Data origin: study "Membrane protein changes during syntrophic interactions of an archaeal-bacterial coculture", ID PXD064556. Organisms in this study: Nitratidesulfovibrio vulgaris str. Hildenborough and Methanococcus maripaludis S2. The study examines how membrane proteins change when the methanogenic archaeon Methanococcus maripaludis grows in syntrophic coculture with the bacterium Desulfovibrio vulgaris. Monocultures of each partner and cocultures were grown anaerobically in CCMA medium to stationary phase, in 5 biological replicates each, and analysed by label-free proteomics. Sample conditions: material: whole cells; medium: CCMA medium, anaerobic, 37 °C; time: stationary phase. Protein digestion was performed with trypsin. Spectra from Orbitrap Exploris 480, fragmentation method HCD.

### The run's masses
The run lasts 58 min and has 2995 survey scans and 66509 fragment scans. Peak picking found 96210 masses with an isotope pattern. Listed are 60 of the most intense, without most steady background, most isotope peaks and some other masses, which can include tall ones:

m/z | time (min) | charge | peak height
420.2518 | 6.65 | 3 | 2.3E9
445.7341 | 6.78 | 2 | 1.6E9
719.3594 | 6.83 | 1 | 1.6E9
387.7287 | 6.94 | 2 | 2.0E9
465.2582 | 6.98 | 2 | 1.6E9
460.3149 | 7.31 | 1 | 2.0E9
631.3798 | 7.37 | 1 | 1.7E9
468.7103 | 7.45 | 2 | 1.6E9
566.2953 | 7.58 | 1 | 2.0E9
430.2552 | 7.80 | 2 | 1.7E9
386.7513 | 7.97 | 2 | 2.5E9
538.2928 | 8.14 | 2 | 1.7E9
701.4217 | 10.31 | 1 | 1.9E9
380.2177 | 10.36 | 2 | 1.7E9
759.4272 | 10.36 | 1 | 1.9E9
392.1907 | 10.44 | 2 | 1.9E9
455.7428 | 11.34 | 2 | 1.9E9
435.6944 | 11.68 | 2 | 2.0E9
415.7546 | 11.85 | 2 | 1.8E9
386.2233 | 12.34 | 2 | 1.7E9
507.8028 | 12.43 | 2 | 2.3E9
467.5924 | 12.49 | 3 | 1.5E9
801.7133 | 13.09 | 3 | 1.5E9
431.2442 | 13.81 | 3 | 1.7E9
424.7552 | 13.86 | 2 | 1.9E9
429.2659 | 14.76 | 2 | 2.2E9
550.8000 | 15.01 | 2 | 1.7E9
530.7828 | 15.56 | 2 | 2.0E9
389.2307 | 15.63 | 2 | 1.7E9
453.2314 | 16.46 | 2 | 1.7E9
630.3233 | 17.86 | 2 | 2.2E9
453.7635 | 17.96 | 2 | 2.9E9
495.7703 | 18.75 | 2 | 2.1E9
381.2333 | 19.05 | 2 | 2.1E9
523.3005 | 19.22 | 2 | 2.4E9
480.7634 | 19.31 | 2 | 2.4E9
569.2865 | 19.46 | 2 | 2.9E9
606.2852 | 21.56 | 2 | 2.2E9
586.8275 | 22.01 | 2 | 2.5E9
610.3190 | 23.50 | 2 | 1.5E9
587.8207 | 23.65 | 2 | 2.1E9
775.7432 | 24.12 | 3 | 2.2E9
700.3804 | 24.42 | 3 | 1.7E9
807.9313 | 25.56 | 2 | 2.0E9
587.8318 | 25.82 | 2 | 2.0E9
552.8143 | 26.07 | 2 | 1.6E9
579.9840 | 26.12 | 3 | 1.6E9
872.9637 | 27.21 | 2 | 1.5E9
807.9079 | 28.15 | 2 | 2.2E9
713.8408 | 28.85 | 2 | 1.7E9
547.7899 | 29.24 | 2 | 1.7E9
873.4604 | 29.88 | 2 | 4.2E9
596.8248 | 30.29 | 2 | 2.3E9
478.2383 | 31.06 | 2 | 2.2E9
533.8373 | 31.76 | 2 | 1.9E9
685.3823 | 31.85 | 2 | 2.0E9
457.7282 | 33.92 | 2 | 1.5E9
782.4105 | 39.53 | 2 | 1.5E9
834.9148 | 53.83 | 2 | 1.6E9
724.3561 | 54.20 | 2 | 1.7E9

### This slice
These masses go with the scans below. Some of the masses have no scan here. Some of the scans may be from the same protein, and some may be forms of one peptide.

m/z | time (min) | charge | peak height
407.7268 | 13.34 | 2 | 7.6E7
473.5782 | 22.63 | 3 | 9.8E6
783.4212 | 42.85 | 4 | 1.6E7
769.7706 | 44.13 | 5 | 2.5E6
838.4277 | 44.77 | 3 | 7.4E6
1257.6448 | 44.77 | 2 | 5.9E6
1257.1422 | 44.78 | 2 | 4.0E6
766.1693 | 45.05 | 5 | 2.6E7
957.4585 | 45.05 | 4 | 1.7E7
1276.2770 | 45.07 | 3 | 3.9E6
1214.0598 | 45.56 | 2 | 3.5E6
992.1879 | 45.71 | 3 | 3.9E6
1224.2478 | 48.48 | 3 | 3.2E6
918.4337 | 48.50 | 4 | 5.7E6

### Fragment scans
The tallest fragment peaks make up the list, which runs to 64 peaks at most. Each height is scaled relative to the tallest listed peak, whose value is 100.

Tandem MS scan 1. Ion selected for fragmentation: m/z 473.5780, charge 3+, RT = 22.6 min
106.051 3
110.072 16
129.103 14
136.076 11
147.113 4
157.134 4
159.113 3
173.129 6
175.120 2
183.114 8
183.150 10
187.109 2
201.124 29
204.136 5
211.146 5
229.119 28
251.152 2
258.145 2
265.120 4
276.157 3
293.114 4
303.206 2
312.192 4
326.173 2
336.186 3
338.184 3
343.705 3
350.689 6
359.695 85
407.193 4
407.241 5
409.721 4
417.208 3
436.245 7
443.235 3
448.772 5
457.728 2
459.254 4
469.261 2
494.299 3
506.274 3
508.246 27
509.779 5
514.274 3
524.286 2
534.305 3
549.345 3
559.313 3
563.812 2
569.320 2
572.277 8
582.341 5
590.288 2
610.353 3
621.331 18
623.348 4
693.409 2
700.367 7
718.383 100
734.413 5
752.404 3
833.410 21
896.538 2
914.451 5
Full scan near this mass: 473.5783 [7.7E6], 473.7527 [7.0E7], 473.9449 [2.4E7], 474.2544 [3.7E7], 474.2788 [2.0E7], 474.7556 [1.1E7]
Potential peptides:
  YEVLDVMEHKR (0.90)
Identified fragments:
m/z 110.072: immonium H
m/z 136.076: immonium Y
m/z 175.120: y1
m/z 265.120: a2
m/z 276.157: y4-H2O++
m/z 293.114: b2
m/z 350.689: y5++
m/z 457.728: y7++
m/z 514.274: y8++
m/z 563.812: y9++
m/z 569.320: y4
m/z 700.367: y5
m/z 914.451: y7
Probable co-eluting peptide: IDPLTMEK [z=2] - y1 147.113, b2 229.119, b3 326.173, y4 508.246, y5 621.331, y6 718.383, y7 833.410

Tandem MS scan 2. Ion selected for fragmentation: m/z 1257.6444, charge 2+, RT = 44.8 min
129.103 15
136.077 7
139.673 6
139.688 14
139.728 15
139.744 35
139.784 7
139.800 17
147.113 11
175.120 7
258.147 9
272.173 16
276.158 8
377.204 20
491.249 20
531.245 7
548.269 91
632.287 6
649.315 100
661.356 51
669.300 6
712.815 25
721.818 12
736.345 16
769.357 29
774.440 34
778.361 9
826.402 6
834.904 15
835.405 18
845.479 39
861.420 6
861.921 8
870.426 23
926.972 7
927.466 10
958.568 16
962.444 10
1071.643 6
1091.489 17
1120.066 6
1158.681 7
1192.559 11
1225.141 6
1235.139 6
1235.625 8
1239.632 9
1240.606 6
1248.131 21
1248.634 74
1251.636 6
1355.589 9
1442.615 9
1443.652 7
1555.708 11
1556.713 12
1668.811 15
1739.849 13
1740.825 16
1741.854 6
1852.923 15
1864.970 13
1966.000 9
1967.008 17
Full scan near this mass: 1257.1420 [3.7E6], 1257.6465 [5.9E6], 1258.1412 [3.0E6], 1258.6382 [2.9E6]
Potential peptides:
  RVFMDSPEETYSLLALIGNTEK picked at isotope +1 (0.99)
Identified fragments:
m/z 129.103: y1-H2O
m/z 136.077: immonium Y
m/z 147.113: y1
m/z 258.147: y2-H2O
m/z 276.158: y2
m/z 377.204: y3
m/z 491.249: y4
m/z 531.245: y5-NH3
m/z 548.269: y5
m/z 632.287: b5-NH3
m/z 649.315: b5
m/z 661.356: y6
m/z 669.300: b11-H2O++
m/z 712.815: b12-H2O++
m/z 721.818: b12++
m/z 736.345: b6
m/z 769.357: b13-H2O++
m/z 774.440: y7
m/z 778.361: b13++
m/z 826.402: b14-NH3++
m/z 834.904: b14++
m/z 835.405: b14++ iso1
m/z 845.479: y8
m/z 861.420: b15-H2O++
m/z 861.921: b15-NH3++
m/z 870.426: b15++
m/z 926.972: b16++
m/z 927.466: b16++ iso1
m/z 958.568: y9
m/z 962.444: b8
m/z 1071.643: y10
m/z 1091.489: b9
m/z 1158.681: y11
m/z 1248.131: p-H2O++
m/z 1248.634: p-NH3++
m/z 1355.589: b11
m/z 1442.615: b12
m/z 1555.708: b13
m/z 1556.713: b13 iso1
m/z 1668.811: b14
m/z 1739.849: b15
m/z 1852.923: b16
m/z 1864.970: y17
m/z 1966.000: b17
m/z 1967.008: b17 iso1

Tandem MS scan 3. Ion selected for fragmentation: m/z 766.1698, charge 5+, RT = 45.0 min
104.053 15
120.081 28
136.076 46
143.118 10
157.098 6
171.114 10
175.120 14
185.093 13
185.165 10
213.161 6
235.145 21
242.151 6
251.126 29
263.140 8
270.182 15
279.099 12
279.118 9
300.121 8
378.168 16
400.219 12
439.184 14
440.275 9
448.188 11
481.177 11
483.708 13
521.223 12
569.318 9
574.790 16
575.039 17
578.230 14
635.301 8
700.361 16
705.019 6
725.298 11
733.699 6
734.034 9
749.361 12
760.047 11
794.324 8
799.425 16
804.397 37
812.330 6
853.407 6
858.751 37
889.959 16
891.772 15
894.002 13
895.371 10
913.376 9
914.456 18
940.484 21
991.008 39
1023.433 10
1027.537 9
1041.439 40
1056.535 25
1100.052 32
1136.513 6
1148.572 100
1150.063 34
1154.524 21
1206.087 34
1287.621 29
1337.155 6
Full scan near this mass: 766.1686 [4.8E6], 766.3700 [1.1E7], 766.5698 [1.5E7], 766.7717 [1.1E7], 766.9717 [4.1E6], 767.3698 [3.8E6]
Relative to scan 1, the neutral mass is about 2408.10 Da heavier. Recurring here: that scan's y1, y4, y5 and y7.
Potential peptides:
  MFSDPFSTAGLVYDPSMTTGFRYEVLDVMEHKR (0.99)
Identified fragments:
m/z 104.053: immonium M
m/z 120.081: immonium F
m/z 136.076: immonium Y
m/z 143.118: internal GL-CO
m/z 157.098: internal PS-CO
m/z 171.114: internal GL
m/z 175.120: y1
m/z 185.093: internal PS
m/z 185.165: internal LV-CO
m/z 213.161: internal LV
m/z 235.145: internal VY-CO
m/z 242.151: internal AGL
m/z 251.126: a2
m/z 263.140: internal VY
m/z 270.182: internal GLV
m/z 279.099: internal YD
m/z 279.118: b2
m/z 300.121: internal SDP
m/z 378.168: internal VYD
m/z 400.219: y6++
m/z 440.275: y3
m/z 481.177: b4
m/z 569.318: y4
m/z 578.230: b5
m/z 700.361: y5
m/z 725.298: b6
m/z 733.699: y18+++
m/z 734.034: y18+++ iso1
m/z 794.324: b7-H2O
m/z 799.425: y6
m/z 804.397: y20+++
m/z 812.330: b7
m/z 858.751: y21+++
m/z 889.959: y14++
m/z 891.772: y22+++
m/z 895.371: b8-H2O
m/z 913.376: b8
m/z 914.456: y7
m/z 940.484: y15++
m/z 991.008: y16++
m/z 1023.433: b10-H2O
m/z 1027.537: y8
m/z 1041.439: b10
m/z 1056.535: y17++
m/z 1100.052: y18++
m/z 1136.513: b11-H2O
m/z 1148.572: y19++
m/z 1154.524: b11
m/z 1206.087: y20++
m/z 1287.621: y21++
m/z 1337.155: y22++

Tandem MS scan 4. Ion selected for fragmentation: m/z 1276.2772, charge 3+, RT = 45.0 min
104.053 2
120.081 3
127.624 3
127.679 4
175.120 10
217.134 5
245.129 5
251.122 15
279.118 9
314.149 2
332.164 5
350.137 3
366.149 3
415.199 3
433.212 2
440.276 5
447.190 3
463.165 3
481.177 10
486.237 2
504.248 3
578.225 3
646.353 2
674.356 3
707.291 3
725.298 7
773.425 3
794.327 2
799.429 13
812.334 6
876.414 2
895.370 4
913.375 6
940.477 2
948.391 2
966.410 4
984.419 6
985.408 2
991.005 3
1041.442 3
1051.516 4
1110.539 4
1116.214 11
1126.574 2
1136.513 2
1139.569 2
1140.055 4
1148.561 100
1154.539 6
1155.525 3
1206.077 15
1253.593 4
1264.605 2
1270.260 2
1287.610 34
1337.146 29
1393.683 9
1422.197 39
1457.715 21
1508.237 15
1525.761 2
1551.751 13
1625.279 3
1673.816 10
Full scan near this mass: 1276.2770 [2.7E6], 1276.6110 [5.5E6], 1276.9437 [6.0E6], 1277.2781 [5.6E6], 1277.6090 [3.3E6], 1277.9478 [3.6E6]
The same neutral mass as scan 3, at another charge and at about the same time. The peaks in common include scan 3's y3, y6, y15++, y16++, y19++, y20++, y21++ and y22++.
Potential peptides:
  MFSDPFSTAGLVYDPSMTTGFRYEVLDVMEHKR (0.99)
Identified fragments:
m/z 104.053: immonium M
m/z 120.081: immonium F
m/z 175.120: y1
m/z 217.134: internal PF-CO
m/z 245.129: internal PF
m/z 251.122: a2
m/z 279.118: b2
m/z 350.137: internal FSD
m/z 366.149: b3
m/z 433.212: internal PFST
m/z 440.276: y3
m/z 447.190: internal FSDP
m/z 463.165: b4-H2O
m/z 481.177: b4
m/z 504.248: internal PFSTA
m/z 578.225: b5
m/z 707.291: b6-H2O
m/z 725.298: b6
m/z 794.327: b7-H2O
m/z 799.429: y6
m/z 812.334: b7
m/z 895.370: b8-H2O
m/z 913.375: b8
m/z 940.477: y15++
m/z 966.410: b9-H2O
m/z 984.419: b9
m/z 991.005: y16++
m/z 1041.442: b10
m/z 1136.513: b11-H2O
m/z 1139.569: y19-H2O++
m/z 1140.055: y19-NH3++
m/z 1148.561: y19++
m/z 1154.539: b11
m/z 1206.077: y20++
m/z 1253.593: b12
m/z 1270.260: p-H2O+++
m/z 1287.610: y21++
m/z 1337.146: y22++
m/z 1393.683: y23++
m/z 1422.197: y24++
m/z 1457.715: y25++
m/z 1508.237: y26++
m/z 1551.751: y27++
m/z 1625.279: y28++
m/z 1673.816: y29++

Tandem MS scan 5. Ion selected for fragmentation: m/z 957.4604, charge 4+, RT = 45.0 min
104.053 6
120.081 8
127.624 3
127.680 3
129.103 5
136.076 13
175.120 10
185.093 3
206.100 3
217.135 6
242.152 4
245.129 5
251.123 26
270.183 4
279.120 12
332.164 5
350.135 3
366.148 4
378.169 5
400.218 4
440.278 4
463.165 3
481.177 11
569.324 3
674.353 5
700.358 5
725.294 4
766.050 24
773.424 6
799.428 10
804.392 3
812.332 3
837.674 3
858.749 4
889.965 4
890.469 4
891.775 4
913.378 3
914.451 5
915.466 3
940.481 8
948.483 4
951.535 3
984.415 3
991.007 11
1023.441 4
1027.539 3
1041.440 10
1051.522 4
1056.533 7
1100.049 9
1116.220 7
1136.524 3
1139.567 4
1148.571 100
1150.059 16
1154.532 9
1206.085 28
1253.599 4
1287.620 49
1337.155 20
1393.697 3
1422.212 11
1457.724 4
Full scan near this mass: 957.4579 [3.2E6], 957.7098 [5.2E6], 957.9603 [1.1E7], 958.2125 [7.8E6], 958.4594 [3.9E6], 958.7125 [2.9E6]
Same neutral mass as scan 3, at another charge and at about the same time. The peaks in common include scan 3's y18++, y19++, y20++, y20+++, y21++, y21+++, y22++ and y22+++.
Potential peptides:
  MFSDPFSTAGLVYDPSMTTGFRYEVLDVMEHKR (0.99)
Identified fragments:
m/z 104.053: immonium M
m/z 120.081: immonium F
m/z 136.076: immonium Y
m/z 175.120: y1
m/z 185.093: internal PS
m/z 217.135: internal PF-CO
m/z 242.152: internal AGL
m/z 245.129: internal PF
m/z 251.123: a2
m/z 270.183: internal GLV
m/z 279.120: b2
m/z 332.164: internal PFS
m/z 350.135: internal FSD
m/z 366.148: b3
m/z 378.169: internal VYD
m/z 400.218: y6++
m/z 440.278: y3
m/z 463.165: b4-H2O
m/z 481.177: b4
m/z 569.324: y4
m/z 700.358: y5
m/z 725.294: b6
m/z 766.050: y19+++
m/z 799.428: y6
m/z 804.392: y20+++
m/z 812.332: b7
m/z 858.749: y21+++
m/z 889.965: y14++
m/z 890.469: y14++ iso1
m/z 891.775: y22+++
m/z 913.378: b8
m/z 914.451: y7
m/z 940.481: y15++
m/z 948.483: y24+++
m/z 984.415: b9
m/z 991.007: y16++
m/z 1023.441: b10-H2O
m/z 1027.539: y8
m/z 1041.440: b10
m/z 1056.533: y17++
m/z 1100.049: y18++
m/z 1116.220: y29+++
m/z 1136.524: b11-H2O
m/z 1139.567: y19-H2O++
m/z 1148.571: y19++
m/z 1154.532: b11
m/z 1206.085: y20++
m/z 1253.599: b12
m/z 1287.620: y21++
m/z 1337.155: y22++
m/z 1393.697: y23++
m/z 1422.212: y24++
m/z 1457.724: y25++

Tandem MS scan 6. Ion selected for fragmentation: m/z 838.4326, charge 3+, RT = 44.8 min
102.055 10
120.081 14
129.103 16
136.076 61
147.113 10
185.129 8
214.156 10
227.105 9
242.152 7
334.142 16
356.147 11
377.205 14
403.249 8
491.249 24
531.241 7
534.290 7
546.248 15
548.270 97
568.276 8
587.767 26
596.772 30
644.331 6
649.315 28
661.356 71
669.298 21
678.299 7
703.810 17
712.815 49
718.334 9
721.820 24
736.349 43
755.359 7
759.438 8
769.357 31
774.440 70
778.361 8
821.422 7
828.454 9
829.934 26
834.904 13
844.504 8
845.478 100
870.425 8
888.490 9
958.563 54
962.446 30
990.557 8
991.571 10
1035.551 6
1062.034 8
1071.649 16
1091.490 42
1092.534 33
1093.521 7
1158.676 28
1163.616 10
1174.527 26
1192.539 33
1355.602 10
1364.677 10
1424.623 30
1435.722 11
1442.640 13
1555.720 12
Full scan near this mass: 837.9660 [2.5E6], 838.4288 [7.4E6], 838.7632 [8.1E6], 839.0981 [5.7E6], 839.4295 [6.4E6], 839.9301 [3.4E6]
Potential peptides:
  RVFMDSPEETYSLLALIGNTEK (0.99)
Identified fragments:
m/z 102.055: immonium E
m/z 120.081: immonium F
m/z 129.103: y1-H2O
m/z 136.076: immonium Y
m/z 147.113: y1
m/z 185.129: internal LA
m/z 227.105: internal PE
m/z 356.147: internal PEE
m/z 377.205: y3
m/z 403.249: b3
m/z 491.249: y4
m/z 531.241: y5-NH3
m/z 534.290: b4
m/z 546.248: b9++
m/z 548.270: y5
m/z 587.767: b10-H2O++
m/z 596.772: b10++
m/z 644.331: y6-NH3
m/z 649.315: b5
m/z 661.356: y6
m/z 669.298: b11-H2O++
m/z 678.299: b11++
m/z 712.815: b12-H2O++
m/z 718.334: b6-H2O
m/z 721.820: b12++
m/z 736.349: b6
m/z 769.357: b13-H2O++
m/z 774.440: y7
m/z 778.361: b13++
m/z 828.454: y8-NH3
m/z 834.904: b14++
m/z 845.478: y8
m/z 870.425: b15++
m/z 958.563: y9
m/z 962.446: b8
m/z 1071.649: y10
m/z 1091.490: b9
m/z 1158.676: y11
m/z 1174.527: b10-H2O
m/z 1192.539: b10
m/z 1355.602: b11
m/z 1424.623: b12-H2O
m/z 1442.640: b12
m/z 1555.720: b13
Probable co-eluting peptide: QIASNAGFEGSIVVER [z=2] - b2 242.152, y7 759.438, y8 888.490, y9 1035.551, y11 1163.616, y14 1435.722

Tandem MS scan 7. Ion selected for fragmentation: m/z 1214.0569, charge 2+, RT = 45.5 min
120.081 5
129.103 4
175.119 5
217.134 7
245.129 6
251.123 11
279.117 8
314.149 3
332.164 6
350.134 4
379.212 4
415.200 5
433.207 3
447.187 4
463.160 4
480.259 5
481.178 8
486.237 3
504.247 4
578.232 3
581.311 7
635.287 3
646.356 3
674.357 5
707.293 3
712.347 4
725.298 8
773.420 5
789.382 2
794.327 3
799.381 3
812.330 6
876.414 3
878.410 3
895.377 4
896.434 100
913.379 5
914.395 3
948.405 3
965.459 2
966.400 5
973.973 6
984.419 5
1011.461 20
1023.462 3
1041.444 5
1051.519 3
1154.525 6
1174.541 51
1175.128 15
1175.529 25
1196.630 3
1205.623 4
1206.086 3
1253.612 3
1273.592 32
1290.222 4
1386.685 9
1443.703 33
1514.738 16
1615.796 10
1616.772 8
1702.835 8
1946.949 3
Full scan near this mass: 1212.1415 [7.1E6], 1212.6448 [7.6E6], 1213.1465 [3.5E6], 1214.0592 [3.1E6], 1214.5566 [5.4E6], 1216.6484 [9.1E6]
Against scan 4, this peptide measures about 1399.71 Da lighter. Shared peaks include scan 4's b6, b7, b8, b9, b10, b11, b12 and y1. Shifted by that mass, divided by the ion's charge: that scan's y29++ to 973.973 (y18++ here).
Potential peptides:
  MFSDPFSTAGLVYDPSMTTGFR (0.99)
Identified fragments:
m/z 120.081: immonium F
m/z 175.119: y1
m/z 217.134: internal PF-CO
m/z 245.129: internal PF
m/z 251.123: a2
m/z 279.117: b2
m/z 314.149: internal PFS-H2O
m/z 332.164: internal PFS
m/z 350.134: internal FSD
m/z 379.212: y3
m/z 433.207: internal PFST
m/z 447.187: internal FSDP
m/z 463.160: b4-H2O
m/z 480.259: y4
m/z 481.178: b4
m/z 504.247: internal PFSTA
m/z 578.232: b5
m/z 581.311: y5
m/z 707.293: b6-H2O
m/z 712.347: y6
m/z 725.298: b6
m/z 794.327: b7-H2O
m/z 799.381: y7
m/z 812.330: b7
m/z 878.410: y8-H2O
m/z 895.377: b8-H2O
m/z 896.434: y8
m/z 913.379: b8
m/z 965.459: y18-NH3++
m/z 966.400: b9-H2O
m/z 973.973: y18++
m/z 984.419: b9
m/z 1011.461: y9
m/z 1041.444: b10
m/z 1154.525: b11
m/z 1174.541: y10
m/z 1253.612: b12
m/z 1273.592: y11
m/z 1386.685: y12
m/z 1443.703: y13
m/z 1514.738: y14
m/z 1615.796: y15
m/z 1702.835: y16
m/z 1946.949: y18

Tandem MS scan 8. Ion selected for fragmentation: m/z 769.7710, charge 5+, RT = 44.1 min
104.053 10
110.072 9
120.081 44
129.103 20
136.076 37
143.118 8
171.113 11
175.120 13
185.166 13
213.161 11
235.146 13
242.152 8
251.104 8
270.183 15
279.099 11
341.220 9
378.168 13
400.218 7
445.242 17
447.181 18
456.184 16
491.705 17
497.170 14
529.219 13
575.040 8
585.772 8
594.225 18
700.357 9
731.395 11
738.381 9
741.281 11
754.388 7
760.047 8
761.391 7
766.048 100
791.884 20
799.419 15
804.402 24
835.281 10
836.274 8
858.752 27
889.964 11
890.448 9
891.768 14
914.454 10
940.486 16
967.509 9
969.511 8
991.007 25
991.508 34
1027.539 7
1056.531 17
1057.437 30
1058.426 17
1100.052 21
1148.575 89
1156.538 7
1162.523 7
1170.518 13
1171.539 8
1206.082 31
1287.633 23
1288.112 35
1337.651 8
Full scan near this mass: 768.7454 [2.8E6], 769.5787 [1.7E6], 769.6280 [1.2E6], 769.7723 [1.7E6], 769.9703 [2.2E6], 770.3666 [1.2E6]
Potential peptides:
  M(+15.99)FSDPFSTAGLVYDPSMTTGFRYEVLDVMEHKR picked at isotope +2 (0.98)
Identified fragments:
m/z 104.053: immonium M
m/z 110.072: immonium H
m/z 120.081: immonium F
m/z 136.076: immonium Y
m/z 143.118: internal GL-CO
m/z 171.113: internal GL
m/z 175.120: y1
m/z 185.166: internal LV-CO
m/z 213.161: internal LV
m/z 242.152: internal AGL
m/z 251.104: internal YD-CO
m/z 270.183: internal GLV
m/z 279.099: internal YD
m/z 341.220: internal AGLV
m/z 378.168: internal VYD
m/z 400.218: y6++
m/z 497.170: b4
m/z 594.225: b5
m/z 700.357: y5
m/z 741.281: b6
m/z 766.048: y19+++
m/z 799.419: y6
m/z 804.402: y20+++
m/z 858.752: y21+++
m/z 889.964: y14++
m/z 891.768: y22+++
m/z 914.454: y7
m/z 940.486: y15++
m/z 991.007: y16++
m/z 991.508: y16++ iso1
m/z 1027.539: y8
m/z 1056.531: y17++
m/z 1057.437: b10
m/z 1100.052: y18++
m/z 1148.575: y19++
m/z 1170.518: b11
m/z 1206.082: y20++
m/z 1287.633: y21++

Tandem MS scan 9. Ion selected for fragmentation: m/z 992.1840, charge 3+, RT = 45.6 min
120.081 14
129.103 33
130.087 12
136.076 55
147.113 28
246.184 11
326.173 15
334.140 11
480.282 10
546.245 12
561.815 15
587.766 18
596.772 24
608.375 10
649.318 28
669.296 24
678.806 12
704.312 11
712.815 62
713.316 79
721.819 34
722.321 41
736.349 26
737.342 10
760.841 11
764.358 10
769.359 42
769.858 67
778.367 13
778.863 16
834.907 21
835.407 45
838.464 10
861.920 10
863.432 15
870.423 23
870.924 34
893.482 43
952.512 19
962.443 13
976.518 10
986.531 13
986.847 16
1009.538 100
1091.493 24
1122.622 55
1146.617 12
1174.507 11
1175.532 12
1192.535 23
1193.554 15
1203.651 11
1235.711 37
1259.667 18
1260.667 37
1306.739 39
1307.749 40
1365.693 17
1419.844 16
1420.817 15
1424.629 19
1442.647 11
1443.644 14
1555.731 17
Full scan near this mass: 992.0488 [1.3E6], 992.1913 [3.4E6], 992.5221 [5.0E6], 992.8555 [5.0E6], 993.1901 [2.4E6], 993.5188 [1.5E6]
Relative to scan 6, this peptide measures about 461.25 Da heavier. The peaks in common include scan 6's b10++, b12, b12++, b13, b13++, b14++, b15++ and y1. Shifted by that mass: scan 6's y3 to 838.464 (y7 here), y4 to 952.512 (y8 here), y5 to 1009.538 (y9 here), y6 to 1122.622 (y10 here), y7 to 1235.711 (y11 here).
Potential peptides:
  RVFMDSPEETYSLLALIGNTEKYAVK (0.99)
Identified fragments:
m/z 120.081: immonium F
m/z 129.103: y1-H2O
m/z 130.087: y1-NH3
m/z 136.076: immonium Y
m/z 147.113: y1
m/z 246.184: y2
m/z 480.282: y4
m/z 546.245: b9++
m/z 561.815: y10++
m/z 587.766: b10-H2O++
m/z 596.772: b10++
m/z 608.375: y5
m/z 649.318: b5
m/z 669.296: b11-H2O++
m/z 712.815: b12-H2O++
m/z 713.316: b12-NH3++
m/z 721.819: b12++
m/z 722.321: b12++ iso1
m/z 736.349: b6
m/z 769.359: b13-H2O++
m/z 769.858: b13-NH3++
m/z 778.367: b13++
m/z 778.863: b13++ iso1
m/z 834.907: b14++
m/z 838.464: y7
m/z 861.920: b15-NH3++
m/z 870.423: b15++
m/z 870.924: b15++ iso1
m/z 952.512: y8
m/z 962.443: b8
m/z 1009.538: y9
m/z 1091.493: b9
m/z 1122.622: y10
m/z 1174.507: b10-H2O
m/z 1175.532: b10-NH3
m/z 1192.535: b10
m/z 1235.711: y11
m/z 1306.739: y12
m/z 1307.749: y12 iso1
m/z 1419.844: y13
m/z 1424.629: b12-H2O
m/z 1442.647: b12
m/z 1443.644: b12 iso1
m/z 1555.731: b13

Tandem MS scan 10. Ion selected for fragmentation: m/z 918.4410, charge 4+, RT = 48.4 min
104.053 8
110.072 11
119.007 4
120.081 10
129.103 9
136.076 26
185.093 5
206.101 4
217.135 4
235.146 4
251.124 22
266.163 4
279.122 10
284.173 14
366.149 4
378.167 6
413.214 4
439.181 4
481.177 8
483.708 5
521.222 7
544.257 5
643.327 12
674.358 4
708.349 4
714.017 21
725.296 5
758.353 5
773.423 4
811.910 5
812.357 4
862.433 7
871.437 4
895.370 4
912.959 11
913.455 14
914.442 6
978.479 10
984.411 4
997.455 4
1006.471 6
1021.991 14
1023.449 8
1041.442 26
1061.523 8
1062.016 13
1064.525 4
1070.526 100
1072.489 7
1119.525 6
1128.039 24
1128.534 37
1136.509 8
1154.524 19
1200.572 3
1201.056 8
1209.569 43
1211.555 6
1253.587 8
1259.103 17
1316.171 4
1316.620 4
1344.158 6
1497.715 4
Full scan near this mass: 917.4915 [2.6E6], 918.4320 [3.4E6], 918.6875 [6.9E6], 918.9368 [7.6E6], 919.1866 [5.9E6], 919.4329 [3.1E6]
Against scan 4, the neutral mass is about 156.07 Da lighter. Recurring here: scan 4's b2, b3, b4, b6, b9, b10, b11 and b12. Moved by the same mass, divided by the ion's charge: scan 4's y15++ to 862.433 (y14++ here), y16++ to 912.959 (y15++ here), y19++ to 1070.526 (y18++ here), y20++ to 1128.039 (y19++ here), y21++ to 1209.569 (y20++ here).
Potential peptides:
  MFSDPFSTAGLVYDPSMTTGFRYEVLDVMEHK (0.90)
Identified fragments:
m/z 104.053: immonium M
m/z 110.072: immonium H
m/z 120.081: immonium F
m/z 129.103: y1-H2O
m/z 136.076: immonium Y
m/z 185.093: internal PS
m/z 251.124: a2
m/z 266.163: y2-H2O
m/z 279.122: b2
m/z 284.173: y2
m/z 366.149: b3
m/z 378.167: internal VYD
m/z 413.214: y3
m/z 481.177: b4
m/z 544.257: y4
m/z 643.327: y5
m/z 714.017: y18+++
m/z 725.296: b6
m/z 758.353: y6
m/z 811.910: y13++
m/z 862.433: y14++
m/z 871.437: y7
m/z 895.370: b8-H2O
m/z 912.959: y15++
m/z 913.455: y15++ iso1
m/z 978.479: y16++
m/z 984.411: b9
m/z 1021.991: y17++
m/z 1041.442: b10
m/z 1061.523: y18-H2O++
m/z 1062.016: y18-NH3++
m/z 1070.526: y18++
m/z 1119.525: y19-NH3++
m/z 1128.039: y19++
m/z 1128.534: y19++ iso1
m/z 1136.509: b11-H2O
m/z 1154.524: b11
m/z 1200.572: y20-H2O++
m/z 1201.056: y20-NH3++
m/z 1209.569: y20++
m/z 1253.587: b12
m/z 1259.103: y21++
m/z 1344.158: y23++

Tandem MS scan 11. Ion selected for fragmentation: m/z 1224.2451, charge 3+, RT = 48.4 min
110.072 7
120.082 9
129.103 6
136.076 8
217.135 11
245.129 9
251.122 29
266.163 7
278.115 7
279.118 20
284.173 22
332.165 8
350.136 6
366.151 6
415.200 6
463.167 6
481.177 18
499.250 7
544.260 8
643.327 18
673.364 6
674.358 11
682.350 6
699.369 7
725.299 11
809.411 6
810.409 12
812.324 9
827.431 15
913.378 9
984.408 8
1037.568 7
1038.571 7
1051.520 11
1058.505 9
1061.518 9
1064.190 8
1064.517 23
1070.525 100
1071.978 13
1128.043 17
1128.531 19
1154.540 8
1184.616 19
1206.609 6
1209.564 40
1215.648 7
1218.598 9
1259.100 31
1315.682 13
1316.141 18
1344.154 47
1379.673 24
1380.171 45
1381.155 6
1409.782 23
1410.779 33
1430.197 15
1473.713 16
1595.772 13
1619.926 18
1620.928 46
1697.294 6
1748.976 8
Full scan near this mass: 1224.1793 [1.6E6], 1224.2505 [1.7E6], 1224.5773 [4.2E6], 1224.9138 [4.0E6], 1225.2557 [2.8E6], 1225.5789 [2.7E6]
Same neutral mass as scan 10, at another charge and at about the same time. Shared peaks include scan 10's y2, y4, y5, y18++, y19++, y20++, y21++ and y23++.
Potential peptides:
  MFSDPFSTAGLVYDPSMTTGFRYEVLDVMEHK (0.90)
Identified fragments:
m/z 110.072: immonium H
m/z 120.082: immonium F
m/z 129.103: y1-H2O
m/z 136.076: immonium Y
m/z 217.135: internal PF-CO
m/z 245.129: internal PF
m/z 251.122: a2
m/z 266.163: y2-H2O
m/z 279.118: b2
m/z 284.173: y2
m/z 332.165: internal PFS
m/z 350.136: internal FSD
m/z 366.151: b3
m/z 463.167: b4-H2O
m/z 481.177: b4
m/z 544.260: y4
m/z 643.327: y5
m/z 725.299: b6
m/z 913.378: b8
m/z 1061.518: y18-H2O++
m/z 1070.525: y18++
m/z 1128.043: y19++
m/z 1209.564: y20++
m/z 1259.100: y21++
m/z 1344.154: y23++
m/z 1379.673: y24++
m/z 1380.171: y24++ iso1
m/z 1430.197: y25++
m/z 1473.713: y26++
m/z 1595.772: y28++
Probable co-eluting peptide: LGDNVSLQPIPAAELAAINGVLDR [z=2] - b5 499.250, y6 673.364, b7 699.369, b8 827.431, b10 1037.568, y14 1409.782, y16 1619.926

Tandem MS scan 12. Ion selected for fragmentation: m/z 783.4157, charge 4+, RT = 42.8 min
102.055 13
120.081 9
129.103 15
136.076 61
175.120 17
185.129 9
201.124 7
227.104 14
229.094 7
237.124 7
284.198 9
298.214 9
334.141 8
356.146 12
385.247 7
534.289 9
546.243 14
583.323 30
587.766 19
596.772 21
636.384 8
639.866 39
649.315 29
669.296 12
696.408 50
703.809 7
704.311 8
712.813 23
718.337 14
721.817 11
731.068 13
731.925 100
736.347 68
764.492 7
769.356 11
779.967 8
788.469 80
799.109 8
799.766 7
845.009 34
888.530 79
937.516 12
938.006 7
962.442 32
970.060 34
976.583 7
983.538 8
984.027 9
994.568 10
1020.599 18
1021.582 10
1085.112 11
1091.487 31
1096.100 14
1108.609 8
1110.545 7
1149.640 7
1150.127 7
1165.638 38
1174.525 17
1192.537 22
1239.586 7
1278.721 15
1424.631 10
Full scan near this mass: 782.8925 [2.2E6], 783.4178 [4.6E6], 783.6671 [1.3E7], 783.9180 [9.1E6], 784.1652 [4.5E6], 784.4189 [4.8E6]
Against scan 9, the neutral mass is about 156.10 Da heavier. The peaks in common include scan 9's b5, b6, b8, b9, b9++, b10, b10++ and b12++. Moved by the same mass: that scan's y4 to 636.384 (y5 here), y7 to 994.568 (y8 here), y8 to 1108.609 (y9 here), y9 to 1165.638 (y10 here), y10 to 1278.721 (y11 here).
Potential peptides:
  RVFMDSPEETYSLLALIGNTEKYAVKR (0.99)
Identified fragments:
m/z 102.055: immonium E
m/z 120.081: b2-NH3++
m/z 136.076: immonium Y
m/z 175.120: y1
m/z 185.129: internal LA
m/z 201.124: internal SL
m/z 227.104: internal PE
m/z 284.198: internal LIG
m/z 298.214: internal LLA
m/z 356.146: internal PEE
m/z 385.247: internal SLLA
m/z 534.289: b4
m/z 546.243: b9++
m/z 583.323: y10++
m/z 587.766: b10-H2O++
m/z 596.772: b10++
m/z 636.384: y5
m/z 639.866: y11++
m/z 649.315: b5
m/z 669.296: b11-H2O++
m/z 696.408: y12++
m/z 712.813: b12-H2O++
m/z 718.337: b6-H2O
m/z 721.817: b12++
m/z 731.925: y13++
m/z 736.347: b6
m/z 769.356: b13-H2O++
m/z 788.469: y14++
m/z 799.109: y21+++
m/z 845.009: y15++
m/z 888.530: y16++
m/z 962.442: b8
m/z 970.060: y17++
m/z 994.568: y8
m/z 1085.112: y19++
m/z 1091.487: b9
m/z 1108.609: y9
m/z 1149.640: y20++
m/z 1165.638: y10
m/z 1174.525: b10-H2O
m/z 1192.537: b10
m/z 1278.721: y11
m/z 1424.631: b12-H2O

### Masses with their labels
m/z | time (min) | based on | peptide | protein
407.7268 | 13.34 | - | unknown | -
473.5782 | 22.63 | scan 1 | YEVLDVMEHKR | fbp
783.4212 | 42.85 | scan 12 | RVFMDSPEETYSLLALIGNTEKYAVKR | fbp
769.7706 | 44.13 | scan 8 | M(+15.99)FSDPFSTAGLVYDPSMTTGFRYEVLDVMEHKR picked at isotope +2 | fbp
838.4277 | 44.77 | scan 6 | RVFMDSPEETYSLLALIGNTEK | fbp
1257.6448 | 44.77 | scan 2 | RVFMDSPEETYSLLALIGNTEK picked at isotope +1 | fbp
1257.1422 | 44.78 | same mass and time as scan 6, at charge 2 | RVFMDSPEETYSLLALIGNTEK | fbp
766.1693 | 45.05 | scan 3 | MFSDPFSTAGLVYDPSMTTGFRYEVLDVMEHKR | fbp
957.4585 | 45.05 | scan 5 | MFSDPFSTAGLVYDPSMTTGFRYEVLDVMEHKR | fbp
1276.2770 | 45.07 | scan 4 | MFSDPFSTAGLVYDPSMTTGFRYEVLDVMEHKR | fbp
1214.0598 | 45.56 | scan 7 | MFSDPFSTAGLVYDPSMTTGFR | fbp
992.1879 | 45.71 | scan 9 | RVFMDSPEETYSLLALIGNTEKYAVK | fbp
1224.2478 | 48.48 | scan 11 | MFSDPFSTAGLVYDPSMTTGFRYEVLDVMEHK | fbp
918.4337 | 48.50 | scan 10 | MFSDPFSTAGLVYDPSMTTGFRYEVLDVMEHK | fbp

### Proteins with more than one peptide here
- Scans 1, 2, 3, 4, 5, 6, 7, 8, 9, 10, 11 and 12: 7 peptides of Fructose-1,6-bisphosphate aldolase/phosphatase (fbp, Q6M0F4, Methanococcus maripaludis). These scans cover residues 146-204 of its 383 residues.